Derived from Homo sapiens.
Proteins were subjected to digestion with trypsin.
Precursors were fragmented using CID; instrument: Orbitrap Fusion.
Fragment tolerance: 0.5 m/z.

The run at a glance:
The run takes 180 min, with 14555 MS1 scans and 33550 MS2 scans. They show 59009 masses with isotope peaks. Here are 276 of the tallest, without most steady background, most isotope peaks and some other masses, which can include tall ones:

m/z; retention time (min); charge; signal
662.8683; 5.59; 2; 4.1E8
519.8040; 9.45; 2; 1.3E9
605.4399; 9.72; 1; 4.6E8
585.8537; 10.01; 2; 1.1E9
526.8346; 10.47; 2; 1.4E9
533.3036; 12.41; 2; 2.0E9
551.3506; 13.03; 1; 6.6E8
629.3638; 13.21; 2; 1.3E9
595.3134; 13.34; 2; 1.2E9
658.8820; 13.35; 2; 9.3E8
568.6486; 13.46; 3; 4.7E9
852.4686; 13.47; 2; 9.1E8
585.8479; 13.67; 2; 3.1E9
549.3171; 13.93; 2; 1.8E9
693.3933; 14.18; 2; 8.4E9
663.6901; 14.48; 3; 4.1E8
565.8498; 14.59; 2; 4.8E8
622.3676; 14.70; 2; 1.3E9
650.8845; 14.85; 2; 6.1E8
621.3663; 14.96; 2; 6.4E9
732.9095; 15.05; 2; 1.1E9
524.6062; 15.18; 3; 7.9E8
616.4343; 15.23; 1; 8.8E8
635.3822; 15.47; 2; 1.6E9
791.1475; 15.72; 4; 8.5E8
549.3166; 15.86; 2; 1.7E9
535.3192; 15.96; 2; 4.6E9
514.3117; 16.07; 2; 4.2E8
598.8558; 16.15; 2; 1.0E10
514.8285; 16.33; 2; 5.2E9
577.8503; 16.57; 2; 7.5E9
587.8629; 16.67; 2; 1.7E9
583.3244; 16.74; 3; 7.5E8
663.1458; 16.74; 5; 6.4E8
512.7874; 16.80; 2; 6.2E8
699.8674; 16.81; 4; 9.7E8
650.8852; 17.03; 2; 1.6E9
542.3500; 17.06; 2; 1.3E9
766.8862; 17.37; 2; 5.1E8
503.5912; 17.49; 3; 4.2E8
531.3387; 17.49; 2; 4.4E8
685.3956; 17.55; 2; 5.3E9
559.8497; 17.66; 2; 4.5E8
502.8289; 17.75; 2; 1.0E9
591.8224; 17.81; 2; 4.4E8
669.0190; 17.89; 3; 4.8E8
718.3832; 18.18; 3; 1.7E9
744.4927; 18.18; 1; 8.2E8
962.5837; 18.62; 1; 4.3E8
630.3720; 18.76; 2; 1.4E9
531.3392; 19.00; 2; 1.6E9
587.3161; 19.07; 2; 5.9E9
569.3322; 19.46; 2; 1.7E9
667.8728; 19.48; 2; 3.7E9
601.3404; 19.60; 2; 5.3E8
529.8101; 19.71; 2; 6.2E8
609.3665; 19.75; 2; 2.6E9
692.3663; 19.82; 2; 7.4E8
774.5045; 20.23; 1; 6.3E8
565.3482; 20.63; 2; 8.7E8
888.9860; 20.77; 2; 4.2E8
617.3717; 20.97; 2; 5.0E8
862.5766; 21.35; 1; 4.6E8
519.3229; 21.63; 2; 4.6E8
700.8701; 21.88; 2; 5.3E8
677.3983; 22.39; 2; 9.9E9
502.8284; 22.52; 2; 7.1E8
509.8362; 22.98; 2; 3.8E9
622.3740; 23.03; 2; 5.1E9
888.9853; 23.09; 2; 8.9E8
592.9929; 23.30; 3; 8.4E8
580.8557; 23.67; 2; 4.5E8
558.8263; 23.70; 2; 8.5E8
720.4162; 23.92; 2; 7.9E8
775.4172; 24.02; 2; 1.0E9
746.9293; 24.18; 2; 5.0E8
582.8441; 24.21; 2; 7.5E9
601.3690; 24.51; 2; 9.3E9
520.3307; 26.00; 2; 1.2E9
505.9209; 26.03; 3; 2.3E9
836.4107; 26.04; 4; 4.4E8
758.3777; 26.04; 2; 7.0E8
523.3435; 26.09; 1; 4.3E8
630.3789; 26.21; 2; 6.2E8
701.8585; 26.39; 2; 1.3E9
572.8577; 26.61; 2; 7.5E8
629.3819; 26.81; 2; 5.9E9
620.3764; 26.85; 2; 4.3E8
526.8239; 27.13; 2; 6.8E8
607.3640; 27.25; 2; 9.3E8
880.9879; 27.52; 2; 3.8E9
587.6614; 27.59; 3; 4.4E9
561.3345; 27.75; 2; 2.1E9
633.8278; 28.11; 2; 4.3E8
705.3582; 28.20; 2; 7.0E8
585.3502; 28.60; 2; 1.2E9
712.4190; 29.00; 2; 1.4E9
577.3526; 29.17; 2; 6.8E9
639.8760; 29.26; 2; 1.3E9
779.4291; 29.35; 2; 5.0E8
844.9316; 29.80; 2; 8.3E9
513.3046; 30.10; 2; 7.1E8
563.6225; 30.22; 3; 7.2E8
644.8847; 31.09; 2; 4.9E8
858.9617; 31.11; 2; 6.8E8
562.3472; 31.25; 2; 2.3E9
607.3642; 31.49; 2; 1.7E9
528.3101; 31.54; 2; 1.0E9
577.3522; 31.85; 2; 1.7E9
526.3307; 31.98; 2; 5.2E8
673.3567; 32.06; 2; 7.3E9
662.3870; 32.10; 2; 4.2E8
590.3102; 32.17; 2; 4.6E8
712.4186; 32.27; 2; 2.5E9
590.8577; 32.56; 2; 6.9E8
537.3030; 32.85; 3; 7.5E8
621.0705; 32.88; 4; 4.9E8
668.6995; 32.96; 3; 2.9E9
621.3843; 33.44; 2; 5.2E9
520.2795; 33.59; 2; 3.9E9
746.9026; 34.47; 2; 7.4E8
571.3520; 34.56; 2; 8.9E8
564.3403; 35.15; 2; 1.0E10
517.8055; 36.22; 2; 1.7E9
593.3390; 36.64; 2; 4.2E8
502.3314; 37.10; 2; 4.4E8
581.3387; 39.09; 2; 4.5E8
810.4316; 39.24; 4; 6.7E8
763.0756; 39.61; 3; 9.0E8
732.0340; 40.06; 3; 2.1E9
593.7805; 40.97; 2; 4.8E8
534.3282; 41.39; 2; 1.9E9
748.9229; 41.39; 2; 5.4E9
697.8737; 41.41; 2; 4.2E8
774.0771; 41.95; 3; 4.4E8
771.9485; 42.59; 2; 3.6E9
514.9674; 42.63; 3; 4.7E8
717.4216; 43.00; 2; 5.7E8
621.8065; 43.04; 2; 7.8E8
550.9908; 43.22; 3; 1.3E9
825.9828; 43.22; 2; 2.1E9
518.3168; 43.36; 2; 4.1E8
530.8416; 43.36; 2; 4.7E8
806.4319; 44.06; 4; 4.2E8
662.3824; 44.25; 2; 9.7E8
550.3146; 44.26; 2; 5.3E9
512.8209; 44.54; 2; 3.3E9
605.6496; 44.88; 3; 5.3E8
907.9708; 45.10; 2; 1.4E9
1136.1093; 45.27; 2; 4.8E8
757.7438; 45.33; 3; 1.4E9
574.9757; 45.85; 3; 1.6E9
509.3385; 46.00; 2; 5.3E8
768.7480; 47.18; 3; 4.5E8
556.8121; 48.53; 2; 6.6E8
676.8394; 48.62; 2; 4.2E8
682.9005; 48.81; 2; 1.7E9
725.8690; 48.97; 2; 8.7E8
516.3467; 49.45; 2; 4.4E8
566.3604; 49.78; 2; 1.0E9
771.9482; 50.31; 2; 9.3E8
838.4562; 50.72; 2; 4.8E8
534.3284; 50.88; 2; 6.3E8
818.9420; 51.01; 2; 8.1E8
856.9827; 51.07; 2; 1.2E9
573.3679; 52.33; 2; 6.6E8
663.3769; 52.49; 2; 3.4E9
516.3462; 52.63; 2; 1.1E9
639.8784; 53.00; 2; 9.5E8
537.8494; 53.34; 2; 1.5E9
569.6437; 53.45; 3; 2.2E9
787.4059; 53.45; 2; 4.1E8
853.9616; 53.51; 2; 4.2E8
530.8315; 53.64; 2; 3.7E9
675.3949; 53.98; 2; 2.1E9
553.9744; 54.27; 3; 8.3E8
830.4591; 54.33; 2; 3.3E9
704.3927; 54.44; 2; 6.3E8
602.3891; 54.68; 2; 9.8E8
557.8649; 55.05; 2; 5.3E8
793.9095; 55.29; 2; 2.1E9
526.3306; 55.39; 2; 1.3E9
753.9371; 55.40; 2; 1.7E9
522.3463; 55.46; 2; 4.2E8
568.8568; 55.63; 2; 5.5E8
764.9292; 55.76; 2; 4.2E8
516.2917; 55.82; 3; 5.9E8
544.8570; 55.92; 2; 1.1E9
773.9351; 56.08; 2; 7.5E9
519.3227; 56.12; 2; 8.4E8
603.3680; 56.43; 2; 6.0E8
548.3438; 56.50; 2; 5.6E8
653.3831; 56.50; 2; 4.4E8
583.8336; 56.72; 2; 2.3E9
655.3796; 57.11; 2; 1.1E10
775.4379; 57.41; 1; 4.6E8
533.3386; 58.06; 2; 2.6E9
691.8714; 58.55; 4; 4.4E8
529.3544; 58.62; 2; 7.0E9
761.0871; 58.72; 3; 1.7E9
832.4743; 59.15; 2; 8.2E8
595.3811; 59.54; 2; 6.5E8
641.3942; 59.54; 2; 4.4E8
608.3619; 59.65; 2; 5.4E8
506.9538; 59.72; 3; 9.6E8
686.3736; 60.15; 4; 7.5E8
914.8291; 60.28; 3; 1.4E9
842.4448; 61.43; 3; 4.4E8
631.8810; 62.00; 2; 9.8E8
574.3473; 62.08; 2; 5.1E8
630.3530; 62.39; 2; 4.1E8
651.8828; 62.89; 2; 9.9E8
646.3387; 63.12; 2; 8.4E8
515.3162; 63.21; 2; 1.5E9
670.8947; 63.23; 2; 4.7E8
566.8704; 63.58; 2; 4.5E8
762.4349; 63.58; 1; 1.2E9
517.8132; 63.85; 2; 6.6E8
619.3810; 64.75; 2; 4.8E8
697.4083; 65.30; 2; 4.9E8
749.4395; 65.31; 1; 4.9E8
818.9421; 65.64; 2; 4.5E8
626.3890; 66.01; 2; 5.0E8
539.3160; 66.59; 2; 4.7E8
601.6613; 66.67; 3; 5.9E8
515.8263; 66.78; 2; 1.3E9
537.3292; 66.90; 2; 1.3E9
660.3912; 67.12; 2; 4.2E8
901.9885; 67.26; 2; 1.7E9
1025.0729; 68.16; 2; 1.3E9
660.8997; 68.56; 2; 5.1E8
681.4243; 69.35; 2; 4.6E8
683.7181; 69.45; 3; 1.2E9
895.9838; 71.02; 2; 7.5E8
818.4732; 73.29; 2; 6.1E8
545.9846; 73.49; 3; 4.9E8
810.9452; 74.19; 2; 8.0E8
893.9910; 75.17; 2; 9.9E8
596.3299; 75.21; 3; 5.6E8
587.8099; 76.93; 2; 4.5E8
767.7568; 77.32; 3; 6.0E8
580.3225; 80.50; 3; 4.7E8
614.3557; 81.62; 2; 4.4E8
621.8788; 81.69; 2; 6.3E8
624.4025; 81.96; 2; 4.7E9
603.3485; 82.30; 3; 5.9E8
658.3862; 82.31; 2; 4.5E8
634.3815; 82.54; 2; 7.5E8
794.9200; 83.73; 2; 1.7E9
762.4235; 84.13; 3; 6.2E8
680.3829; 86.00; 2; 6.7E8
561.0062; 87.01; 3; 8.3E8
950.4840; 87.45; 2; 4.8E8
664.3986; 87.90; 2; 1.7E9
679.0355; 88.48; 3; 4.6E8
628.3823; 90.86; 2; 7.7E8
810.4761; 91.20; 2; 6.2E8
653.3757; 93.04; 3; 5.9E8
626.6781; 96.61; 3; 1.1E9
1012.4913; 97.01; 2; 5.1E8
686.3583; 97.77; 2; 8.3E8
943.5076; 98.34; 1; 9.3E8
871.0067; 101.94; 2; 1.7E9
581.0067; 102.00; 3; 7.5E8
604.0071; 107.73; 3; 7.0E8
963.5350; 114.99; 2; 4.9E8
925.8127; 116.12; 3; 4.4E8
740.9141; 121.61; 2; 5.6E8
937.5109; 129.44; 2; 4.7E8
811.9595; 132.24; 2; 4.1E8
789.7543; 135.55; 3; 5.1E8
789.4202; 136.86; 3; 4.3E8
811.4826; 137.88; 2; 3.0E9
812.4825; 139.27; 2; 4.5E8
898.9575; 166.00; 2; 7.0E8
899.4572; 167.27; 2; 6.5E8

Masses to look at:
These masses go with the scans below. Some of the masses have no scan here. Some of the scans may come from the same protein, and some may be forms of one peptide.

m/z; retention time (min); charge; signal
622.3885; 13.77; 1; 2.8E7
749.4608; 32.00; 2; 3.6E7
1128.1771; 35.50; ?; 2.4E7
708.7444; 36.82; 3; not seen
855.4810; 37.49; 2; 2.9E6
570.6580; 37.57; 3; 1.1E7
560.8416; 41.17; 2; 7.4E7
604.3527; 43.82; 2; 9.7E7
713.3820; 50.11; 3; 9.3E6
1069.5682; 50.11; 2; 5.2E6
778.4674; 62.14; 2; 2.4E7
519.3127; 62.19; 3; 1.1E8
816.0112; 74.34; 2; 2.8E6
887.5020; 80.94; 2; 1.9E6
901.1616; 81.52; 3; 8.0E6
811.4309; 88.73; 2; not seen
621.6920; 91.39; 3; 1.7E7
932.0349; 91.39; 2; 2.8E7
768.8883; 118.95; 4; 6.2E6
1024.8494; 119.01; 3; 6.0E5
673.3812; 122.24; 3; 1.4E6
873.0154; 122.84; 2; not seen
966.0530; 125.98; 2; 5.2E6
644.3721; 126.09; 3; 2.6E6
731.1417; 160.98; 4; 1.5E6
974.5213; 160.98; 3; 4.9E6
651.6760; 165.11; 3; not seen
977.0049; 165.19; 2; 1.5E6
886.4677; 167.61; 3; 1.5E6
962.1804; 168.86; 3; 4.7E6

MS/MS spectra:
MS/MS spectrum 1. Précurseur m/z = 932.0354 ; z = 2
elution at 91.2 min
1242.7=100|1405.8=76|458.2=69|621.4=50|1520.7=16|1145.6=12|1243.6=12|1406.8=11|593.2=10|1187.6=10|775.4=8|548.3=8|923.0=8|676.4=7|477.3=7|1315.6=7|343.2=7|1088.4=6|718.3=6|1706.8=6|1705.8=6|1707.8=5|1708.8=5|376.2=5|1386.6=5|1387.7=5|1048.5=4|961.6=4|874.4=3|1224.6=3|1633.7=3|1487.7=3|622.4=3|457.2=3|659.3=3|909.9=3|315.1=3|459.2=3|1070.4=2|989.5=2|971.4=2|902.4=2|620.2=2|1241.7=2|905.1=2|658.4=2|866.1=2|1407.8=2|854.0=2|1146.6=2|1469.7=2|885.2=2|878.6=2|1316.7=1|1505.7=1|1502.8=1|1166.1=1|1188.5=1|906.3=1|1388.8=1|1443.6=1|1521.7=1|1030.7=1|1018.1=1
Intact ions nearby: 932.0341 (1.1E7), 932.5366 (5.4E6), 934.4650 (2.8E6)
Sequence: (tmt)-IDYPPSSVVQATK(tmt)
Confidence: near certain, 99%
Fragment ions: y(10) (1242.7); y(11) (1405.8); b(2) (458.2); b(3) (621.4); y(12) (1520.7); y(9) (1145.6); y(10) isotope (1243.6); y(11) isotope (1406.8); a(3) (593.2); b(9) (1187.6); y(5) (775.4); y(3) (548.3); precursor-H2O^2+ (923.0); y(4) (676.4); y(2) (477.3); b(10) (1315.6); b(1) (343.2); b(8) (1088.4); b(4) (718.3); y(1) (376.2); b(11) (1386.6); y(8) (1048.5); y(7) (961.6); y(10)-H2O (1224.6); b(12) (1487.7); b(3) isotope (622.4); y(4)-NH3 (659.3); a(1) (315.1); b(8)-H2O (1070.4); b(7) (989.5); b(7)-H2O (971.4); b(6) (902.4); y(9) isotope (1146.6); b(12)-H2O (1469.7); b(10) isotope (1316.7); y(12)-H2O (1502.8); b(9) isotope (1188.5); y(12) isotope (1521.7)

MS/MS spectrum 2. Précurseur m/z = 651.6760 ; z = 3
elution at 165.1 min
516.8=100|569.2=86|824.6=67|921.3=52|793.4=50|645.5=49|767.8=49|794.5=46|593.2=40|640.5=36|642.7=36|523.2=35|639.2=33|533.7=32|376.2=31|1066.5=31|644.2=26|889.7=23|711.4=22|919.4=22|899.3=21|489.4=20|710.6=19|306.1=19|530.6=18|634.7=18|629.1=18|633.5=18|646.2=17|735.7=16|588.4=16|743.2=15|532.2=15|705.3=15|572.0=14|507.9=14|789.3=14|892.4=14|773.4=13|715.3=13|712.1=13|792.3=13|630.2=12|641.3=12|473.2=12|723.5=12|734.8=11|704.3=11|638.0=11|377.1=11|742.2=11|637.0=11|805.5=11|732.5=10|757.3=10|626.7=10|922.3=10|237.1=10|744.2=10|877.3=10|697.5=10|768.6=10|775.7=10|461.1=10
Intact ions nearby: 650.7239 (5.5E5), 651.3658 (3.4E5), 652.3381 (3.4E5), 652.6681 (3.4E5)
Sequence: (tmt)-ESFPNDLQFNILMR
Confidence: near certain, 99%
Fragment ions: b(7)^2+ (516.8); b(12)^2+ (824.6); y(7) (921.3); y(6) (793.4); b(11)^2+ (767.8); b(3) (593.2); b(10)^2+ (711.4); b(6) (919.4); y(2) (306.1); y(5) (646.2); y(4) (532.2); y(7) isotope (922.3)

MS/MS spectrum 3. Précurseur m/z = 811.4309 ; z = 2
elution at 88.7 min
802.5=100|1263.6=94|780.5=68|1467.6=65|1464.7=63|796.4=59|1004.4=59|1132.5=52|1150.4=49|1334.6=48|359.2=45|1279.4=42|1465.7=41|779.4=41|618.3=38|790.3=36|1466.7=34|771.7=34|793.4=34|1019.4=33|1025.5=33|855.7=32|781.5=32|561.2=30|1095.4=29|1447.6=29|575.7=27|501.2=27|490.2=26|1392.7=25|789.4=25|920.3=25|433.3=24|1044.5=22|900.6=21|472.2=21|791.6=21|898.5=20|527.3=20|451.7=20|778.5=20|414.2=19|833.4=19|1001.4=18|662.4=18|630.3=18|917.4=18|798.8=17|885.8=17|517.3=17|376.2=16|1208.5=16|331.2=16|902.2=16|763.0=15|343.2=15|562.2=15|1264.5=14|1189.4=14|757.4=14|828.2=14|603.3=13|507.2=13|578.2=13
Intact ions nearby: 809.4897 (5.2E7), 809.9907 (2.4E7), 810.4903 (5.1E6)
Sequence: (tmt)-EMQSQSVMLALR
Confidence: near certain, 99%
Fragment ions: precursor-H2O^2+ (802.5); y(11) (1263.6); y(9) (1004.4); y(10) (1132.5); b(8) (1150.4); b(10) (1334.6); y(3) or b(1) (359.2); b(3) (618.3); b(7) (1019.4); b(11) (1447.6); b(2) (490.2); y(7) (789.4); b(6) (920.3); y(4) (472.2); b(5) (833.4); b(7)-H2O (1001.4); y(8) (917.4); a(1) (331.2); y(11) isotope (1264.5); y(5) (603.3)

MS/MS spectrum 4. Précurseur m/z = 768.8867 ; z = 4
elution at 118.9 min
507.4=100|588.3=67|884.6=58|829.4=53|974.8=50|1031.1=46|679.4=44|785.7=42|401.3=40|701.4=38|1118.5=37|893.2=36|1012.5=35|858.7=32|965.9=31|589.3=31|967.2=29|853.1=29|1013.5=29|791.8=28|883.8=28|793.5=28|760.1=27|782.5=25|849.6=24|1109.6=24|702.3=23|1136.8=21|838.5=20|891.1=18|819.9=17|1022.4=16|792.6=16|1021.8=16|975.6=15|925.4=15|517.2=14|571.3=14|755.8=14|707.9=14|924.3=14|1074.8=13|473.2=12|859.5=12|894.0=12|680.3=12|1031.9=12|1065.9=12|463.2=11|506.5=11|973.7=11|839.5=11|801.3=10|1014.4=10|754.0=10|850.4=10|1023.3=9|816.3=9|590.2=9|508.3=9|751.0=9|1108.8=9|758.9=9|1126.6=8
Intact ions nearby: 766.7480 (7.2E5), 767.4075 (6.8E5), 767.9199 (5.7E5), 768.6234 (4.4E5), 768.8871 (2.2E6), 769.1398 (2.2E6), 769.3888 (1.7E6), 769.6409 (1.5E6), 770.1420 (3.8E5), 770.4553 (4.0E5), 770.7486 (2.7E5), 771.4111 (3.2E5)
Sequence: (tmt)-NWRDPDQTDGLGLSYLSSHIANVER
Confidence: near certain, 99%
Fragment ions: b(6)^2+ (507.4); y(5) (588.3); b(15)^2+ (974.8); b(4)^2+ (401.3); y(6) (701.4); b(18)^2+ (1118.5); b(14)^2+ (893.2); y(9) (1012.5); y(16)^2+ (858.7); y(5) isotope (589.3); b(13)^2+ or y(16)-H2O^2+ (849.6); y(21)^2+ (1136.8); y(7) (838.5); y(8) (925.4); y(4) (517.2); b(7)^2+ or y(5)-NH3 (571.3); b(10)^2+ (707.9); b(17)^2+ (1074.8); y(7) isotope (839.5); b(4) (801.3)

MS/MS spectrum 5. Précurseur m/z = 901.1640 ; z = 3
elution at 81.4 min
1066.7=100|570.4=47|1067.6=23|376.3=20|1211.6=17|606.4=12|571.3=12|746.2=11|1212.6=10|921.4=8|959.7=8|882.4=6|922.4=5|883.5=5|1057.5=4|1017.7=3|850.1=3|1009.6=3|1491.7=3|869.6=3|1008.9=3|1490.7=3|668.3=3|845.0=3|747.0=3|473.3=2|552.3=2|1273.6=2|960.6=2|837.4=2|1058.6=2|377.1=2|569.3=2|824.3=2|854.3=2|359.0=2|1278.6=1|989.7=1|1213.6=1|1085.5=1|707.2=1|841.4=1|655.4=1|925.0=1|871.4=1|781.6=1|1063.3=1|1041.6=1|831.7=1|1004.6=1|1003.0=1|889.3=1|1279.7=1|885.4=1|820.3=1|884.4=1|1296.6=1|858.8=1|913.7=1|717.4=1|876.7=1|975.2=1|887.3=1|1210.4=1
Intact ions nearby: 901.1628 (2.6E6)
Sequence: (tmt)-ETAHWK(tmt)PPPWNDVDPPK(tmt)
Confidence: near certain, 99%
Fragment ions: b(14)^2+ (1066.7); y(3) (570.4); y(1) (376.3); b(6) (1211.6); b(6)^2+ (606.4); y(3) isotope (571.3); y(11)^2+ (746.2); b(6) isotope (1212.6); b(12)^2+ (959.7); y(6)-NH3 (882.4); b(14)-H2O^2+ (1057.5); y(13)^2+ (1017.7); y(11) isotope (1491.7); y(11) (1490.7); b(10)^2+ (845.0); y(2) (473.3); y(3)-H2O (552.3); b(5)-NH3 (837.4); y(1) isotope (377.1); y(9) (1296.6)

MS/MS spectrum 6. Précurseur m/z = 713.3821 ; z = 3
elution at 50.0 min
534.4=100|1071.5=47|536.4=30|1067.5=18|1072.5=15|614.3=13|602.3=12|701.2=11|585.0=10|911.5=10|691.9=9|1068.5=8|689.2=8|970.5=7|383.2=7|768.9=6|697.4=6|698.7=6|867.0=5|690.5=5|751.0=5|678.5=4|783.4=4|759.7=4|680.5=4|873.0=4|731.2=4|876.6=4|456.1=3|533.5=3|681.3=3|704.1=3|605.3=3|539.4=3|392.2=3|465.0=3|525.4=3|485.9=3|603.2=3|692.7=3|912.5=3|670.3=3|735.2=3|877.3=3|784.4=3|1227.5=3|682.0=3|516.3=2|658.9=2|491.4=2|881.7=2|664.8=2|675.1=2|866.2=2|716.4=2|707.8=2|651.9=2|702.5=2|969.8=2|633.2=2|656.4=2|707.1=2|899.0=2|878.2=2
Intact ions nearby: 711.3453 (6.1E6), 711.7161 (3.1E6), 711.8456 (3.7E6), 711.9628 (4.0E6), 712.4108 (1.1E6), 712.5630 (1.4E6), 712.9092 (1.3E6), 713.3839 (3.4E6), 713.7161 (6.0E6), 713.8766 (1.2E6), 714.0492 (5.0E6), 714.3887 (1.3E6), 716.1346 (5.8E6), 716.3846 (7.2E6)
Sequence: (tmt)-AGGGPTLQC(cam)PPPSSPEK(tmt)
Confidence: very likely, 90%
Fragment ions: y(8)^2+ (534.4); b(9) (1071.5); b(9)^2+ (536.4); y(8) (1067.5); b(9) isotope (1072.5); y(9)^2+ (614.3); y(3) (602.3); b(10)^2+ (585.0); b(8) (911.5); y(8) isotope (1068.5); y(4) (689.2); y(7) (970.5); b(7) (783.4); y(3) isotope (603.2); b(8) isotope (912.5); b(6) (670.3); b(7) isotope (784.4); y(9) (1227.5); b(11)^2+ (633.2)

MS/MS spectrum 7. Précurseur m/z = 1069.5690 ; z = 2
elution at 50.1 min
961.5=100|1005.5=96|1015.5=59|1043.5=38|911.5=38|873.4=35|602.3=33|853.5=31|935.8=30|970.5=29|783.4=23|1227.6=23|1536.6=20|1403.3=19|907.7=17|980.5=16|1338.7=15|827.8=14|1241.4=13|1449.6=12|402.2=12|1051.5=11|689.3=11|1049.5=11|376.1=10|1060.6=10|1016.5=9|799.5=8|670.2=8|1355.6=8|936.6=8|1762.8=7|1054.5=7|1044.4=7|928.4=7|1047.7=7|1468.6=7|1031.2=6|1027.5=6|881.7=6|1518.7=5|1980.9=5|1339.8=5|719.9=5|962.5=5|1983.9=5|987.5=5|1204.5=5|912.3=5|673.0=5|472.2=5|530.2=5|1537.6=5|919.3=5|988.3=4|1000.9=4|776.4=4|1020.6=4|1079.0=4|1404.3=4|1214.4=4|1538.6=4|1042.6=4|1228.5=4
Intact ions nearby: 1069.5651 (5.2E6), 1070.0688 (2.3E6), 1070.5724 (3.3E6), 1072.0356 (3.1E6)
Same neutral mass as scan 6, at another charge and at about the same time. Recurring here: that scan's b(6), b(7), b(8), y(3), y(4), y(7) and y(9).
Sequence: (tmt)-AGGGPTLQC(cam)PPPSSPEK(tmt)
Confidence: near certain, 99%
Fragment ions: a(9) (1043.5); b(8) (911.5); y(6) (873.4); y(3) (602.3); y(14)-H2O^2+ (853.5); y(7) (970.5); b(7) (783.4); y(9) (1227.6); b(14) (1536.6); y(10)-NH3 (1338.7); b(13) (1449.6); y(4) (689.3); y(8)-H2O (1049.5); y(1) (376.1); precursor-H2O^2+ (1060.6); b(6) (670.2); y(10) (1355.6); b(16) (1762.8); b(9)-NH3 (1054.5); y(11) (1468.6); b(14)-H2O (1518.7); y(10)-NH3 isotope (1339.8); b(8) isotope (912.3); b(4) (472.2); b(14) isotope (1537.6); y(5) (776.4); y(9) isotope (1228.5)

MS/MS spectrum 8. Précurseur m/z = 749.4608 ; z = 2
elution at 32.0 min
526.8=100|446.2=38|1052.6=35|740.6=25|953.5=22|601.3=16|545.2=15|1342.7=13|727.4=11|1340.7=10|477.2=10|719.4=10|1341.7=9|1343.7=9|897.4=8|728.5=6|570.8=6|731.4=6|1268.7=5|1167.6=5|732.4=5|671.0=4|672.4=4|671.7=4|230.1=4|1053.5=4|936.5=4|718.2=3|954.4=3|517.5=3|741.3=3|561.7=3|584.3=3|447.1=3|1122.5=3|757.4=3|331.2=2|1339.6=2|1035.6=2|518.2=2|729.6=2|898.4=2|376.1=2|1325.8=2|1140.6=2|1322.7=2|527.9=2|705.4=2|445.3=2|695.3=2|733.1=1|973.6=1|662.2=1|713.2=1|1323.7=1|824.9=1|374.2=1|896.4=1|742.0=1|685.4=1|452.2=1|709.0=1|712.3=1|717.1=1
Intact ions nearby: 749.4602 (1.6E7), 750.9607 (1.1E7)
Sequence: (tmt)-TDVPVRPQK(tmt)
Confidence: near certain, 99%
Fragment ions: y(7)^2+ (526.8); b(2) (446.2); y(7) (1052.6); precursor-H2O^2+ (740.6); y(6) (953.5); y(3) (601.3); b(3) (545.2); y(6)^2+ (477.2); b(6) (897.4); y(8) (1167.6); y(7) isotope (1053.5); y(6)-NH3 (936.5); y(6) isotope (954.4); b(5) (741.3); b(2) isotope (447.1); b(8) (1122.5); y(4) (757.4); b(6) isotope (898.4)

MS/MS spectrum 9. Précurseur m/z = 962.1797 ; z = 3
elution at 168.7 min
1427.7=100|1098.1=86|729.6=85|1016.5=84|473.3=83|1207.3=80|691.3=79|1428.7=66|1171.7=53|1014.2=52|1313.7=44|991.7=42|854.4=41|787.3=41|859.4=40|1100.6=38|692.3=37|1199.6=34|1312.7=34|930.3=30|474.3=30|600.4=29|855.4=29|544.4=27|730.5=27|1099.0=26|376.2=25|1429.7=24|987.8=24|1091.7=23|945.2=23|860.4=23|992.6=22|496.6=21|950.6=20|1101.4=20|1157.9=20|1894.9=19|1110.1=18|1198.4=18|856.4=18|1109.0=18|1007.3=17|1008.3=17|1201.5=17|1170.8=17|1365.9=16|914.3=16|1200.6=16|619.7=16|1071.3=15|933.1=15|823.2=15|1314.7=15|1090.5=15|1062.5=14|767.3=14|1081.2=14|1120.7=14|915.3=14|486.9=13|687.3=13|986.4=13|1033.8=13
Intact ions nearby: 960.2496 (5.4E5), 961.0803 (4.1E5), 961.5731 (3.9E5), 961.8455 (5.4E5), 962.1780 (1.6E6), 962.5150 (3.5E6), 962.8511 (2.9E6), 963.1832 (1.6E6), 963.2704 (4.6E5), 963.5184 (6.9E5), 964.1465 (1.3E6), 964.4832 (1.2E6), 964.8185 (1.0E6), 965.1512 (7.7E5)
Sequence: (tmt)-EQSIGDIQVLN(deam)GYFVHYFAPK(tmt)
Confidence: very likely, 90%
Fragment ions: b(11) (1427.7); y(10)^2+ (729.6); y(2) (473.3); y(4) (691.3); b(11) isotope (1428.7); y(6) (991.7); y(5) (854.4); y(11)^2+ (787.3); b(6) (859.4); b(8) (1100.6); y(4) isotope (692.3); b(9) or y(19)^2+ (1199.6); b(10) (1312.7); y(2) isotope (474.3); b(9)^2+ (600.4); y(5) isotope (855.4); y(3) (544.4); y(1) (376.2); b(6) isotope (860.4); y(6) isotope (992.6); y(6)^2+ (496.6); b(8) isotope (1101.4); y(16)^2+ (1071.3); y(7) or y(17)-H2O^2+ (1090.5); y(16)-NH3^2+ or y(16)-H2O^2+ (1062.5); y(10)^3+ or b(7)^2+ (486.9); b(4) (687.3)

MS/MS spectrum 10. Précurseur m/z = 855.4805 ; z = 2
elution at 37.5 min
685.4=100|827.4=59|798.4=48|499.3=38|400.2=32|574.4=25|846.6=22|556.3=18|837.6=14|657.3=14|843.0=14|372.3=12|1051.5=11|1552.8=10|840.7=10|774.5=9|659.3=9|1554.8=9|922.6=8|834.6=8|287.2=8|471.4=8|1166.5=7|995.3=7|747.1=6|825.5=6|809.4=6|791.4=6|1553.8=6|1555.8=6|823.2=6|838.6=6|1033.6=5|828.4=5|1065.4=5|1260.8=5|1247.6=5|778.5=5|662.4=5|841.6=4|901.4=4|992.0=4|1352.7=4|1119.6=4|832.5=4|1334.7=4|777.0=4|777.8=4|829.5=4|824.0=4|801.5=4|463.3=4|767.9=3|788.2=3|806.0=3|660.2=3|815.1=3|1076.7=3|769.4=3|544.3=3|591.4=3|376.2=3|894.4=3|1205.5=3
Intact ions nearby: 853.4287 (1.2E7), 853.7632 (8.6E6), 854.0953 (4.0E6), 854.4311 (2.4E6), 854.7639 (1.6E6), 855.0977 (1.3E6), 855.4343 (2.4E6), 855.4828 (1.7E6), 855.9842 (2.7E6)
Sequence: (tmt)-ASRDEIFAQSK(tmt)
Confidence: near certain, 99%
Fragment ions: y(3)-NH3 (574.4); precursor-H2O^2+ (846.6); y(7) (1051.5); b(4) (659.3); y(6) (922.6); y(8) (1166.5); y(5) (809.4); y(5)-H2O (791.4); y(7)-H2O (1033.6); b(9) (1247.6); y(4) (662.4); b(6) (901.4); b(8) (1119.6); b(10) (1334.7); y(2) (463.3); b(5) (788.2); b(4) isotope (660.2); b(3) (544.3); y(3) (591.4); y(1) (376.2)

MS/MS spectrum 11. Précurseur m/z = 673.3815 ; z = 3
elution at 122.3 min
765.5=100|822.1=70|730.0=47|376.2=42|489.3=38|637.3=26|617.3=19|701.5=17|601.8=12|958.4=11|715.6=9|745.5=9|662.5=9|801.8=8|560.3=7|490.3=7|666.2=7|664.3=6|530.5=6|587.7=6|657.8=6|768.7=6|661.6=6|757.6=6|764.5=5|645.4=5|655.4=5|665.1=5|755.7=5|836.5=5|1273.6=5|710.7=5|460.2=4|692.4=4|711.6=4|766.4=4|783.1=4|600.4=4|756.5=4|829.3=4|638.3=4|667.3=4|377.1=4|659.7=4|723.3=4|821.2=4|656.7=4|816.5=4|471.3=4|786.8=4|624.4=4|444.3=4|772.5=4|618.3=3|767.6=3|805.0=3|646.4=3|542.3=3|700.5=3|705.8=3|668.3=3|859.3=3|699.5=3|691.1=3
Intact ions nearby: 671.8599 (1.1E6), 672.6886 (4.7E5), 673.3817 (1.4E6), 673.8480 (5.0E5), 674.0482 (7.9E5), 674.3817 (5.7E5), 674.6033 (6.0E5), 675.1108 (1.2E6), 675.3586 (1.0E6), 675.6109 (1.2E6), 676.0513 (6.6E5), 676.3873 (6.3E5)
Sequence: (tmt)-SLVADENPFAQGALK(tmt)
Confidence: near certain, 99%
Fragment ions: b(13)^2+ (765.5); b(14)^2+ (822.1); b(12)^2+ (730.0); y(1) (376.2); y(2) (489.3); b(10)^2+ (637.3); y(4) (617.3); b(11)^2+ (701.5); b(9)^2+ (601.8); b(7) (958.4); y(5) or y(12)^2+ (745.5); y(3) (560.3); y(2) isotope (490.3); b(10) (1273.6); y(1) isotope (377.1); y(6) (816.5); y(4) isotope (618.3); y(3)-H2O (542.3)

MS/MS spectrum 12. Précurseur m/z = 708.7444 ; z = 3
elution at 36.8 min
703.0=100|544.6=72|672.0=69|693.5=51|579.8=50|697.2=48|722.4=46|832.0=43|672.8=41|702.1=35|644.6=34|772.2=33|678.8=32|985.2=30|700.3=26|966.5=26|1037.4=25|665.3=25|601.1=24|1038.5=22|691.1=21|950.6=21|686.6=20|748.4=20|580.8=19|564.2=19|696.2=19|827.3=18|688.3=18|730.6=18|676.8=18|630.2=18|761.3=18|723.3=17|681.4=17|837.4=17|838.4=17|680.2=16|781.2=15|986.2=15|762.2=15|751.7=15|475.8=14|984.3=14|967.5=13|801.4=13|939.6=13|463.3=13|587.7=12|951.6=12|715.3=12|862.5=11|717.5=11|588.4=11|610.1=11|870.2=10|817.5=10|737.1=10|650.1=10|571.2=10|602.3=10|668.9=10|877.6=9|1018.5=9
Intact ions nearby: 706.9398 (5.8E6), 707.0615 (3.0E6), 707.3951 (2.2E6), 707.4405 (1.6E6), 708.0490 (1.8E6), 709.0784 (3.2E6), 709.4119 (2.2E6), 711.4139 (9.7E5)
Sequence: (tmt)-RPGLVVVHAEDGTTSK(tmt)
Confidence: near certain, 99%
Fragment ions: precursor-H2O^3+ (703.0); b(8)^2+ (544.6); b(9)^2+ (579.8); y(5) (722.4); b(11)^2+ (702.1); b(10)^2+ (644.6); y(7) (966.5); y(8) (1037.4); y(4) (665.3); b(7) (950.6); b(12)^2+ (730.6); y(5) isotope (723.3); y(6) (837.4); b(13)^2+ (781.2); b(7)^2+ (475.8); y(7) isotope (967.5); y(2) (463.3); b(7) isotope (951.6)

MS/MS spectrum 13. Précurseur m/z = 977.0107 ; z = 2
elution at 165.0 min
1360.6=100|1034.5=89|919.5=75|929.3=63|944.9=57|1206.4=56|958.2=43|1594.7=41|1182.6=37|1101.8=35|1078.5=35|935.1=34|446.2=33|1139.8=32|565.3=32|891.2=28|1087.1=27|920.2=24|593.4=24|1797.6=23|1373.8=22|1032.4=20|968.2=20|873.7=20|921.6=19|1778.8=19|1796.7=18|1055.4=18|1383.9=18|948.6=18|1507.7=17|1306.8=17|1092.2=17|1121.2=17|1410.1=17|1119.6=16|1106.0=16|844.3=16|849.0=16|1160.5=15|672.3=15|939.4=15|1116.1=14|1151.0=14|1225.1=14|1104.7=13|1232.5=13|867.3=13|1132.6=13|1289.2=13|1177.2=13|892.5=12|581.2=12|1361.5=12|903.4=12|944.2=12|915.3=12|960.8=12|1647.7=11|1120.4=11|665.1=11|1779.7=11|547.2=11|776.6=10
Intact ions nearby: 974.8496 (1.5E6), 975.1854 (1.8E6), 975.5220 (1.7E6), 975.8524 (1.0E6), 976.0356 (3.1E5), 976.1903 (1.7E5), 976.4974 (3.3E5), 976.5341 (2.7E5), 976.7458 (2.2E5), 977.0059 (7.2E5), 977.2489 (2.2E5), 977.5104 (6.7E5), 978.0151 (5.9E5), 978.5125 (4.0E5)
Same neutral mass as scan 2, at another charge and at about the same time. Shared peaks include scan 2's b(3), b(6) and y(7).
Sequence: (tmt)-ESFPNDLQFNILMR
Confidence: near certain, 99%
Fragment ions: y(11) (1360.6); y(8) (1034.5); b(6) (919.5); y(13) (1594.7); b(2) (446.2); a(3) (565.3); b(3) (593.4); b(7) (1032.4); precursor-H2O^2+ (968.2); y(7) (921.6); b(13) (1778.8); y(12) (1507.7); b(8) (1160.5); b(4)-H2O (672.3); y(9)-NH3 or a(8) (1132.6); y(11) isotope (1361.5); b(12) (1647.7); b(13) isotope (1779.7)

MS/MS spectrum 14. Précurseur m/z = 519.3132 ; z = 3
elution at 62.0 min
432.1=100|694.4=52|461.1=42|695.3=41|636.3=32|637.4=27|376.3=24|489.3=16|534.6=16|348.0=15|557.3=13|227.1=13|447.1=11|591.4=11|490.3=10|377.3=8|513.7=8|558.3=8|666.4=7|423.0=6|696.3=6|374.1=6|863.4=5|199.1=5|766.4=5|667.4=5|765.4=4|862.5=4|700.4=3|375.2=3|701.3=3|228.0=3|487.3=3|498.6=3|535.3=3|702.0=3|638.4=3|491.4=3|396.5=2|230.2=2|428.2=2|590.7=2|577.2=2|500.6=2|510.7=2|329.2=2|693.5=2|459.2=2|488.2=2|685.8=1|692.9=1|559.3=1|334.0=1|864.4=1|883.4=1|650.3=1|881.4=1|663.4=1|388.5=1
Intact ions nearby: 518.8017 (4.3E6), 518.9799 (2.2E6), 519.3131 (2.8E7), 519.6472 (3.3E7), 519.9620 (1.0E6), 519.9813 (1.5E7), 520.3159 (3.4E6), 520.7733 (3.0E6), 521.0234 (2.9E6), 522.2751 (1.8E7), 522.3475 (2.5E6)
Sequence: (tmt)-VVEHPEFLK(tmt)
Confidence: near certain, 99%
Fragment ions: y(5)^2+ (432.1); b(4) (694.4); b(6)^2+ (461.1); y(3) (636.3); y(1) (376.3); y(2) (489.3); b(7)^2+ (534.6); b(4)^2+ (348.0); b(3) (557.3); y(1) isotope (377.3); precursor-H2O^3+ (513.7); y(4) (765.4); y(5) (862.5); b(2) (428.2); b(1) (329.2)

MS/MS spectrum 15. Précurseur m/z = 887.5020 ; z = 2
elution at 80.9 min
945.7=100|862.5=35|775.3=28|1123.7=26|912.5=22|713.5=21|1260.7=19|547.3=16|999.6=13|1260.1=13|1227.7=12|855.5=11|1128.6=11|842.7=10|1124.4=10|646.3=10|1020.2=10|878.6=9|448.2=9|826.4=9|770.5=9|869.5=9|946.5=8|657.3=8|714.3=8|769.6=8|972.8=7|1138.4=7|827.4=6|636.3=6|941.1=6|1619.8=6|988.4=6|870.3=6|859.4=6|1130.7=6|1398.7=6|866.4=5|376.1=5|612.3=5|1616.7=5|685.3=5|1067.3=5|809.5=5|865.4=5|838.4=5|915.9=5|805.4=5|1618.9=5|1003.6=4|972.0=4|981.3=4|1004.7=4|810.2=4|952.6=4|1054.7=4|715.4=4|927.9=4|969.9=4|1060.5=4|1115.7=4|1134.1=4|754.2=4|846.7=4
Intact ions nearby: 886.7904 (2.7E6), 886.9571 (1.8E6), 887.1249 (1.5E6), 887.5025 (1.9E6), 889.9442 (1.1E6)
Relative to scan 14, the neutral mass is about 218.07 Da heavier. Recurring here: scan 14's y(3) and y(5). Shifted by that mass: that scan's b(1) to 547.3 (b(3) here), b(2) to 646.3 (b(4) here), b(3) to 775.3 (b(5) here), b(4) to 912.5 (b(6) here).
Sequence: (tmt)-SMVVEHPEFLK(tmt)
Confidence: near certain, 99%
Fragment ions: y(5) (862.5); b(5) (775.3); b(6) (912.5); b(3) (547.3); y(6) (999.6); y(8) (1227.7); y(7) (1128.6); b(4) (646.3); precursor-H2O^2+ (878.6); b(2) (448.2); b(8) (1138.4); y(3) (636.3); b(10) (1398.7)

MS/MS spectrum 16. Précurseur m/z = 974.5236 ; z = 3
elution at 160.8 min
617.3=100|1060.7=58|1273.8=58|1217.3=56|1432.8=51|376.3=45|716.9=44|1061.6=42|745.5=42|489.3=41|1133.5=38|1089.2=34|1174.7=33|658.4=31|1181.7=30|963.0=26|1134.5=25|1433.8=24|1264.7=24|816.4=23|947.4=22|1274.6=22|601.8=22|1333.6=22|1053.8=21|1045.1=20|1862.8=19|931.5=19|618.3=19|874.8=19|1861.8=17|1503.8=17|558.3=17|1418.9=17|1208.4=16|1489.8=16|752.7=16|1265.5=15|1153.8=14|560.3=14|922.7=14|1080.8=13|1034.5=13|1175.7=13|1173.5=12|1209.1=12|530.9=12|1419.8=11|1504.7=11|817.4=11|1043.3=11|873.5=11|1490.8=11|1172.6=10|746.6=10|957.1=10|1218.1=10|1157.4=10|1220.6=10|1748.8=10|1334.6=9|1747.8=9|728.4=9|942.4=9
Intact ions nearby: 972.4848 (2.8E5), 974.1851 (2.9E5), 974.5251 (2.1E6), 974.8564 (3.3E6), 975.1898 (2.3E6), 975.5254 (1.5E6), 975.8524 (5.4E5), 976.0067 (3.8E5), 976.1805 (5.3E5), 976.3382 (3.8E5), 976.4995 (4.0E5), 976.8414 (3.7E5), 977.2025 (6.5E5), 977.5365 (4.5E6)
Against scan 11, this peptide measures about 903.43 Da heavier. The peaks in common include scan 11's y(1), y(2), y(3) and y(4). Shifted by that mass, divided by the ion's charge: scan 11's b(7) to 1861.8 (b(17) here), b(10)^2+ to 1089.2 (b(20)^2+ here), b(12)^2+ to 1181.7 (b(22)^2+ here), b(13)^2+ to 1217.3 (b(23)^2+ here), b(14)^2+ to 1273.8 (b(24)^2+ here).
Sequence: (tmt)-VSNGAGTMSVSLVADENPFAQGALK(tmt)
Confidence: near certain, 99%
Fragment ions: y(4) (617.3); y(8) (1060.7); b(24)^2+ (1273.8); b(23)^2+ (1217.3); b(13) (1432.8); y(1) (376.3); b(13)^2+ (716.9); y(8) isotope (1061.6); y(5) or y(12)^2+ (745.5); y(2) (489.3); b(10) (1133.5); b(20)^2+ (1089.2); y(9) (1174.7); b(5) (658.4); b(22)^2+ (1181.7); b(10) isotope (1134.5); b(13) isotope (1433.8); b(24)-H2O^2+ (1264.7); b(7) or y(6) (816.4); b(8) (947.4); b(12) (1333.6); y(18)^2+ or b(19)^2+ (1053.8); b(17) isotope (1862.8); b(17)^2+ (931.5); y(4) isotope (618.3); b(16)^2+ (874.8); b(17) (1861.8); b(14) (1503.8); y(12) (1489.8); b(14)^2+ (752.7); y(3) (560.3); b(9) (1034.5); y(9) isotope (1175.7); y(8)^2+ (530.9); b(14) isotope (1504.7); y(12) isotope (1490.8); b(22)-H2O^2+ (1172.6); b(11) (1220.6); b(16) isotope (1748.8); b(12) isotope (1334.6); b(16) (1747.8); y(5)-NH3 (728.4)

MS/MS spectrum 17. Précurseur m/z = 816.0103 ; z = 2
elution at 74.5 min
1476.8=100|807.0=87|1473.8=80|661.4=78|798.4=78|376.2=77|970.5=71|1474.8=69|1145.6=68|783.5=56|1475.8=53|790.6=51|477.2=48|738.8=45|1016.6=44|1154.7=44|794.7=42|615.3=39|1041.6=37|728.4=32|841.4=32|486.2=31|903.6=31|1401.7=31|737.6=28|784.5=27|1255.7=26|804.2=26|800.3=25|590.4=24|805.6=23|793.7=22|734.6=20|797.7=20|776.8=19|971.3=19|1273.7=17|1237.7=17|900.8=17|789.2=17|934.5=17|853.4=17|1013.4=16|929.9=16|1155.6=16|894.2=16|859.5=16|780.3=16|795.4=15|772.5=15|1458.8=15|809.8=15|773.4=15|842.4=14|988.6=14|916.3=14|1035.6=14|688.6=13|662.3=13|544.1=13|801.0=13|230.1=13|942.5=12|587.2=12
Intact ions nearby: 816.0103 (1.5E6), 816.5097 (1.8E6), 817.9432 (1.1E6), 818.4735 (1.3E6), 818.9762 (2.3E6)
Sequence: K(tmt)QELLEALTK(tmt)
Confidence: near certain, 98%
Fragment ions: precursor-H2O^2+ (807.0); y(4) (661.4); y(1) (376.2); b(6) (970.5); y(8) (1145.6); y(5) (790.6); y(2) (477.2); y(7) (1016.6); b(8) (1154.7); b(3) (615.3); b(7) (1041.6); b(4) (728.4); b(5) (841.4); b(2) (486.2); y(6) (903.6); b(9) (1255.7); y(3) (590.4); y(9) (1273.7); b(9)-H2O (1237.7); b(8) isotope (1155.6); y(5)-H2O (772.5); b(5) isotope (842.4); y(4) isotope (662.3)

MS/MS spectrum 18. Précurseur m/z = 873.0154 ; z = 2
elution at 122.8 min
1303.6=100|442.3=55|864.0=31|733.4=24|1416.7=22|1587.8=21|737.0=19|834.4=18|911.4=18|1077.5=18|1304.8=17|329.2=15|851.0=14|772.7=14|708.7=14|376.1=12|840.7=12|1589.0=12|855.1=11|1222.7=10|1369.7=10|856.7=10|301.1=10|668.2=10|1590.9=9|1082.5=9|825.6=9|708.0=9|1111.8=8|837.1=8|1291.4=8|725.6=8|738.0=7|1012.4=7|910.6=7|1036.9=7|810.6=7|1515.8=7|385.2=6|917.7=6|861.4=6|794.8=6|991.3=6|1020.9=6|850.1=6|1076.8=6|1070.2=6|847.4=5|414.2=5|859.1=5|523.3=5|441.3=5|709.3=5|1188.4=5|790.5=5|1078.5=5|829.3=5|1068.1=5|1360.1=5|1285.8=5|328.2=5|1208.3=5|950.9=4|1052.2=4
Sequence: (tmt)-VLPEGGETPLFK(tmt)
Confidence: near certain, 98%
Fragment ions: y(10) (1303.6); b(2) (442.3); precursor-H2O^2+ (864.0); y(4) (733.4); y(11) (1416.7); y(5) (834.4); b(7) (911.4); y(8) (1077.5); y(10) isotope (1304.8); b(1) (329.2); y(11)^2+ (708.7); y(1) (376.1); b(10) (1222.7); b(11) (1369.7); a(1) (301.1); b(4) (668.2); b(8) (1012.4); a(2) (414.2); y(2) (523.3); y(8) isotope (1078.5)

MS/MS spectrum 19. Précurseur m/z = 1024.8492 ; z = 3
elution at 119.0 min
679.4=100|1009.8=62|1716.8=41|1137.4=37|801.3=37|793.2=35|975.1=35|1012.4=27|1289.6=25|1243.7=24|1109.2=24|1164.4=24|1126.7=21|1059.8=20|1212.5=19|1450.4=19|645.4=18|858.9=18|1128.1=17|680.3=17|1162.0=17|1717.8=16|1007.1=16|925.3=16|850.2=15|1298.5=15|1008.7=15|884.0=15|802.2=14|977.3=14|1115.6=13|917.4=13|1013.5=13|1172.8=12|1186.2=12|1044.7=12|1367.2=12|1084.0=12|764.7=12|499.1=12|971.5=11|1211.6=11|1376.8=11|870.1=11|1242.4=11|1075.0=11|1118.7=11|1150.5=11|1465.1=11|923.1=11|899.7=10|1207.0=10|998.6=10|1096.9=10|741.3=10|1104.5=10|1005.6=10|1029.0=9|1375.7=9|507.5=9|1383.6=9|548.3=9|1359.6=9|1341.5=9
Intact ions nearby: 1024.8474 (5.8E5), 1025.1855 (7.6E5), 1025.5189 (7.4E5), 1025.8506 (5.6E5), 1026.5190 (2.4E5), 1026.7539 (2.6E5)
The same neutral mass as scan 4, in a different charge state and at about the same time. Recurring here: scan 4's b(4), b(6)^2+, y(8), y(9) and y(16)^2+.
Sequence: (tmt)-NWRDPDQTDGLGLSYLSSHIANVER
Confidence: very likely, 90%
Fragment ions: b(9)^2+ (679.4); b(4) (801.3); b(12)^2+ (793.2); y(9) (1012.4); y(16)^2+ (858.9); y(8) (925.3); b(14)-H2O^2+ (884.0); b(4) isotope (802.2); y(4)-H2O (499.1); b(8) (1242.4); y(12) (1375.7); b(6)^2+ (507.5)

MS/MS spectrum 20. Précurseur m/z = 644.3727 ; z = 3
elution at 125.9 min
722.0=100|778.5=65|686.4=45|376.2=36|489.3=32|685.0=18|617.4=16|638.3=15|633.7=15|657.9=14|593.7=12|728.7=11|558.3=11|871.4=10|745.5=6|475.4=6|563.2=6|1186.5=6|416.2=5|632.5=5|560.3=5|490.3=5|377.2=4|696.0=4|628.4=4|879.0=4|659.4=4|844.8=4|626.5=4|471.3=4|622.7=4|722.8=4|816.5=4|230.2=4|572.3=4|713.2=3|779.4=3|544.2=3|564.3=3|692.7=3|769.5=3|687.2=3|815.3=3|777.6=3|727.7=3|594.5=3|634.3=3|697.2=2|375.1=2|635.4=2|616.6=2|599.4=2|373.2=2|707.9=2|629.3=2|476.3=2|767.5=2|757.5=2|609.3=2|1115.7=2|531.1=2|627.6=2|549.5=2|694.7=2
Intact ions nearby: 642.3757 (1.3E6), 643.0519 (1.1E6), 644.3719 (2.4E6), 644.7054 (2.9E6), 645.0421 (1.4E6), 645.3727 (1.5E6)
Compared with scan 11, the neutral mass is about 87.03 Da lighter. The peaks in common include that scan's y(1), y(2), y(3), y(4) and y(6). Shifted by that mass, divided by the ion's charge: that scan's b(7) to 871.4 (b(6) here), b(9)^2+ to 558.3 (b(8)^2+ here), b(10) to 1186.5 (b(9) here), b(10)^2+ to 593.7 (b(9)^2+ here), b(11)^2+ to 657.9 (b(10)^2+ here).
Sequence: (tmt)-LVADENPFAQGALK(tmt)
Confidence: near certain, 99%
Fragment ions: b(12)^2+ (722.0); b(13)^2+ (778.5); b(11)^2+ (686.4); y(1) (376.2); y(2) (489.3); y(4) (617.4); precursor-H2O^3+ (638.3); b(10)^2+ (657.9); b(9)^2+ (593.7); b(8)^2+ (558.3); b(6) (871.4); b(9) (1186.5); y(3) (560.3); y(2) isotope (490.3); y(1) isotope (377.2); b(4) (628.4); y(2)-H2O (471.3); y(6) (816.5); y(4)-H2O (599.4); y(5)^2+ (373.2); b(4) isotope (629.3); b(8) (1115.7)

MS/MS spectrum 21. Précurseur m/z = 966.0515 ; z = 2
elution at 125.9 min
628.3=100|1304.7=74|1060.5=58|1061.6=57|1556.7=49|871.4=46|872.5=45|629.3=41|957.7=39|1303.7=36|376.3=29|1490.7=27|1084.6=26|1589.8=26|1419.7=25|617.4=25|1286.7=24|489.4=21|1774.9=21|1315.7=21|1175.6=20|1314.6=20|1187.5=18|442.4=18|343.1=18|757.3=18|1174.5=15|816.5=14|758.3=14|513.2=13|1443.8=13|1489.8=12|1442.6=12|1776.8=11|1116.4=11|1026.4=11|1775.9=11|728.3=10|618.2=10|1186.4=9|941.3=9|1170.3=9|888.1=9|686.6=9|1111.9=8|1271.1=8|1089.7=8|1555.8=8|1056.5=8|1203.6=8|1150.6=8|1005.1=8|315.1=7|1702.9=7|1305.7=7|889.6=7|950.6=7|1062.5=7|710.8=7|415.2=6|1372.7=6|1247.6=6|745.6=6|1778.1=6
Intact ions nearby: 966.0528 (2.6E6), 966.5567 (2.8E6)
Same neutral mass as scan 20, in a different charge state and at about the same time. The peaks in common include scan 20's b(4), b(6), b(9), y(1), y(2), y(4) and y(6).
Sequence: (tmt)-LVADENPFAQGALK(tmt)
Confidence: near certain, 99%
Fragment ions: b(4) (628.3); y(8) (1060.5); b(6) (871.4); b(4) isotope (629.3); y(10) (1303.7); y(1) (376.3); y(4) (617.4); y(10)-NH3 or a(10) (1286.7); y(2) (489.4); b(10) isotope (1315.7); b(10) (1314.6); b(2) (442.4); b(1) (343.1); b(5) (757.3); y(9) (1174.5); y(6) (816.5); b(3) (513.2); b(12) isotope (1443.8); y(12) (1489.8); b(12) (1442.6); y(5)-NH3 (728.3); y(4) isotope (618.2); b(9) (1186.4); b(13) (1555.8); a(1) (315.1); b(7)-H2O (950.6)

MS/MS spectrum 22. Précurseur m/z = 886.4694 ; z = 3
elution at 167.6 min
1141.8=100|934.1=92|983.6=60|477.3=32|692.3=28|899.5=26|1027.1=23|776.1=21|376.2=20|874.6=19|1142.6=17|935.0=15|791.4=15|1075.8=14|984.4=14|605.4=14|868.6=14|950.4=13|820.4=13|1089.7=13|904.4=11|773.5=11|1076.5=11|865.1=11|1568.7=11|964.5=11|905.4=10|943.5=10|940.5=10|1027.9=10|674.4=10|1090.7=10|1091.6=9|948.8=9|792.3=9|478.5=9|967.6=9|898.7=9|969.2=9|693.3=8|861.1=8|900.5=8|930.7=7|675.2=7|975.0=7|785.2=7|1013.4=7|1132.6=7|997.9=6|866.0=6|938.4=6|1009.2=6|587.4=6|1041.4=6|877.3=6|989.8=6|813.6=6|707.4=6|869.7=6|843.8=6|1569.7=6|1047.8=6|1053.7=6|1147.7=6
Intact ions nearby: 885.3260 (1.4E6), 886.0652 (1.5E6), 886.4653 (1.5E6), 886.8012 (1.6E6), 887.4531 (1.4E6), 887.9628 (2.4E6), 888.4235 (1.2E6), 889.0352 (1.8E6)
Sequence: (tmt)-NDTFLGSTEC(cam)TLGQIVSQTK(tmt)
Confidence: near certain, 99%
Fragment ions: b(19)^2+ (1141.8); b(15)^2+ (934.1); b(16)^2+ (983.6); y(2) (477.3); y(4) (692.3); b(17)^2+ (1027.1); b(12)-H2O^2+ (776.1); y(1) (376.2); y(5) (791.4); y(3) (605.4); b(14)-H2O^2+ (868.6); b(5) (820.4); y(8) (1089.7); y(6) (904.4); b(12) (1568.7); b(7) (964.5); y(4)-H2O (674.4); y(8) isotope (1090.7); y(5) isotope (792.3); y(2) isotope (478.5); y(4) isotope (693.3); b(19)-H2O^2+ (1132.6); y(3)-H2O (587.4); b(13)^2+ (813.6); b(4) (707.4); b(12) isotope (1569.7)

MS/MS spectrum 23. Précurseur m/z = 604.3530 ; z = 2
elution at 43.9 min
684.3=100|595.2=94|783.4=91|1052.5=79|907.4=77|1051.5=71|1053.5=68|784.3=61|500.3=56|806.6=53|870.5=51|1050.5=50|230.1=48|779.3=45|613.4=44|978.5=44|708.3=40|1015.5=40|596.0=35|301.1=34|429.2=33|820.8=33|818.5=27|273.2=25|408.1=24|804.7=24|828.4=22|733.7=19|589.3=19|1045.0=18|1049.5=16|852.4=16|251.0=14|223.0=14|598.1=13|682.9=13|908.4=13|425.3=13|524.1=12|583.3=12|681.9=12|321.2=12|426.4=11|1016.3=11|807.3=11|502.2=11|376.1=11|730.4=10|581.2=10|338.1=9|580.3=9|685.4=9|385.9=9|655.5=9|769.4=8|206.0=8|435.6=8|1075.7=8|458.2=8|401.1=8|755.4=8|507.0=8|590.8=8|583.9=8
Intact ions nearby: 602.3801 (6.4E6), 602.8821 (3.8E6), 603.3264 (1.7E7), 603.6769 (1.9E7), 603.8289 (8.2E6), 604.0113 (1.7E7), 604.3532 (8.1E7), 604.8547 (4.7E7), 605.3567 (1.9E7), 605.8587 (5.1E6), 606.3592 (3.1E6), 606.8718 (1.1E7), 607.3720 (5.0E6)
Sequence: (tmt)-AQALAVSYR
Confidence: near certain, 99%
Fragment ions: b(5) (684.3); y(5) (595.2); b(6) (783.4); y(8) (907.4); b(3) (500.3); b(7) (870.5); y(7) (779.3); b(4) (613.4); y(6) (708.3); b(8)-H2O (1015.5); b(1) (301.1); b(2) (429.2); a(1) (273.2); y(3)-NH3 (408.1); b(7)-H2O (852.4); y(8) isotope (908.4); y(3) (425.3); y(4) (524.1); b(8)-H2O isotope (1016.3); y(2) (338.1); b(5) isotope (685.4); a(2) (401.1); a(6) (755.4); y(4)-NH3 (507.0)

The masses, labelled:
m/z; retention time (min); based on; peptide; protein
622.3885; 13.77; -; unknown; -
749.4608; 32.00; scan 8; (tmt)-TDVPVRPQK(tmt); ITIH5
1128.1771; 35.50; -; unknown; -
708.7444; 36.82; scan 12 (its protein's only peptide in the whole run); (tmt)-RPGLVVVHAEDGTTSK(tmt); ATP5F1D (rests on one peptide)
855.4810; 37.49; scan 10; (tmt)-ASRDEIFAQSK(tmt); MYH10
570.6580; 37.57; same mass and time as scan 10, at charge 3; (tmt)-ASRDEIFAQSK(tmt); MYH10
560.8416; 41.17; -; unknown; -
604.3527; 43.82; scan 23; (tmt)-AQALAVSYR; ITIH5
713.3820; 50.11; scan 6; (tmt)-AGGGPTLQC(cam)PPPSSPEK(tmt); MBOAT7
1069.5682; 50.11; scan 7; (tmt)-AGGGPTLQC(cam)PPPSSPEK(tmt); MBOAT7
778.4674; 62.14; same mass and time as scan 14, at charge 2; (tmt)-VVEHPEFLK(tmt); GSN
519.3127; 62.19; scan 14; (tmt)-VVEHPEFLK(tmt); GSN
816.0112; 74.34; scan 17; K(tmt)QELLEALTK(tmt); XRCC6
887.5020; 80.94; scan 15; (tmt)-SMVVEHPEFLK(tmt); GSN
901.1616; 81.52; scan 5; (tmt)-ETAHWK(tmt)PPPWNDVDPPK(tmt); NDUFS2
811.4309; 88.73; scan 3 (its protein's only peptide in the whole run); (tmt)-EMQSQSVMLALR; C1QTNF4 (rests on one peptide)
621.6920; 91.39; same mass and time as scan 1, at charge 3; (tmt)-IDYPPSSVVQATK(tmt); ITIH5
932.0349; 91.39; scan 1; (tmt)-IDYPPSSVVQATK(tmt); ITIH5
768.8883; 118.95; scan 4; (tmt)-NWRDPDQTDGLGLSYLSSHIANVER; GSN
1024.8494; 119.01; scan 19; (tmt)-NWRDPDQTDGLGLSYLSSHIANVER; GSN
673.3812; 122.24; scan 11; (tmt)-SLVADENPFAQGALK(tmt); GSN
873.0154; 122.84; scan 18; (tmt)-VLPEGGETPLFK(tmt); GSN (or a close relative)
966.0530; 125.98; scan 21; (tmt)-LVADENPFAQGALK(tmt); GSN
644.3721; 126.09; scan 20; (tmt)-LVADENPFAQGALK(tmt); GSN
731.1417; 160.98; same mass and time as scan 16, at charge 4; (tmt)-VSNGAGTMSVSLVADENPFAQGALK(tmt); GSN
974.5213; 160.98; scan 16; (tmt)-VSNGAGTMSVSLVADENPFAQGALK(tmt); GSN
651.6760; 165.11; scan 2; (tmt)-ESFPNDLQFNILMR; CLASP2
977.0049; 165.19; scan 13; (tmt)-ESFPNDLQFNILMR; CLASP2
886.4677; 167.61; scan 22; (tmt)-NDTFLGSTEC(cam)TLGQIVSQTK(tmt); CPNE6
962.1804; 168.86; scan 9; (tmt)-EQSIGDIQVLN(deam)GYFVHYFAPK(tmt); ITIH5

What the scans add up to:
- Scans 1, 8, 9 and 23: 4 peptides of Inter-alpha-trypsin inhibitor heavy chain H5 (ITIH5, Q86UX2). These scans cover residues 267-287, 488-500, 543-551 and 605-613 of its 942 residues.
- Scans 4, 11, 14, 15, 16, 18, 19, 20 and 21: 7 peptides of Gelsolin (GSN, P06396). These scans cover residues 51-61, 303-327, 379-390 and 395-419 of its 782 residues. 1 of the peptides could also come from a close relative.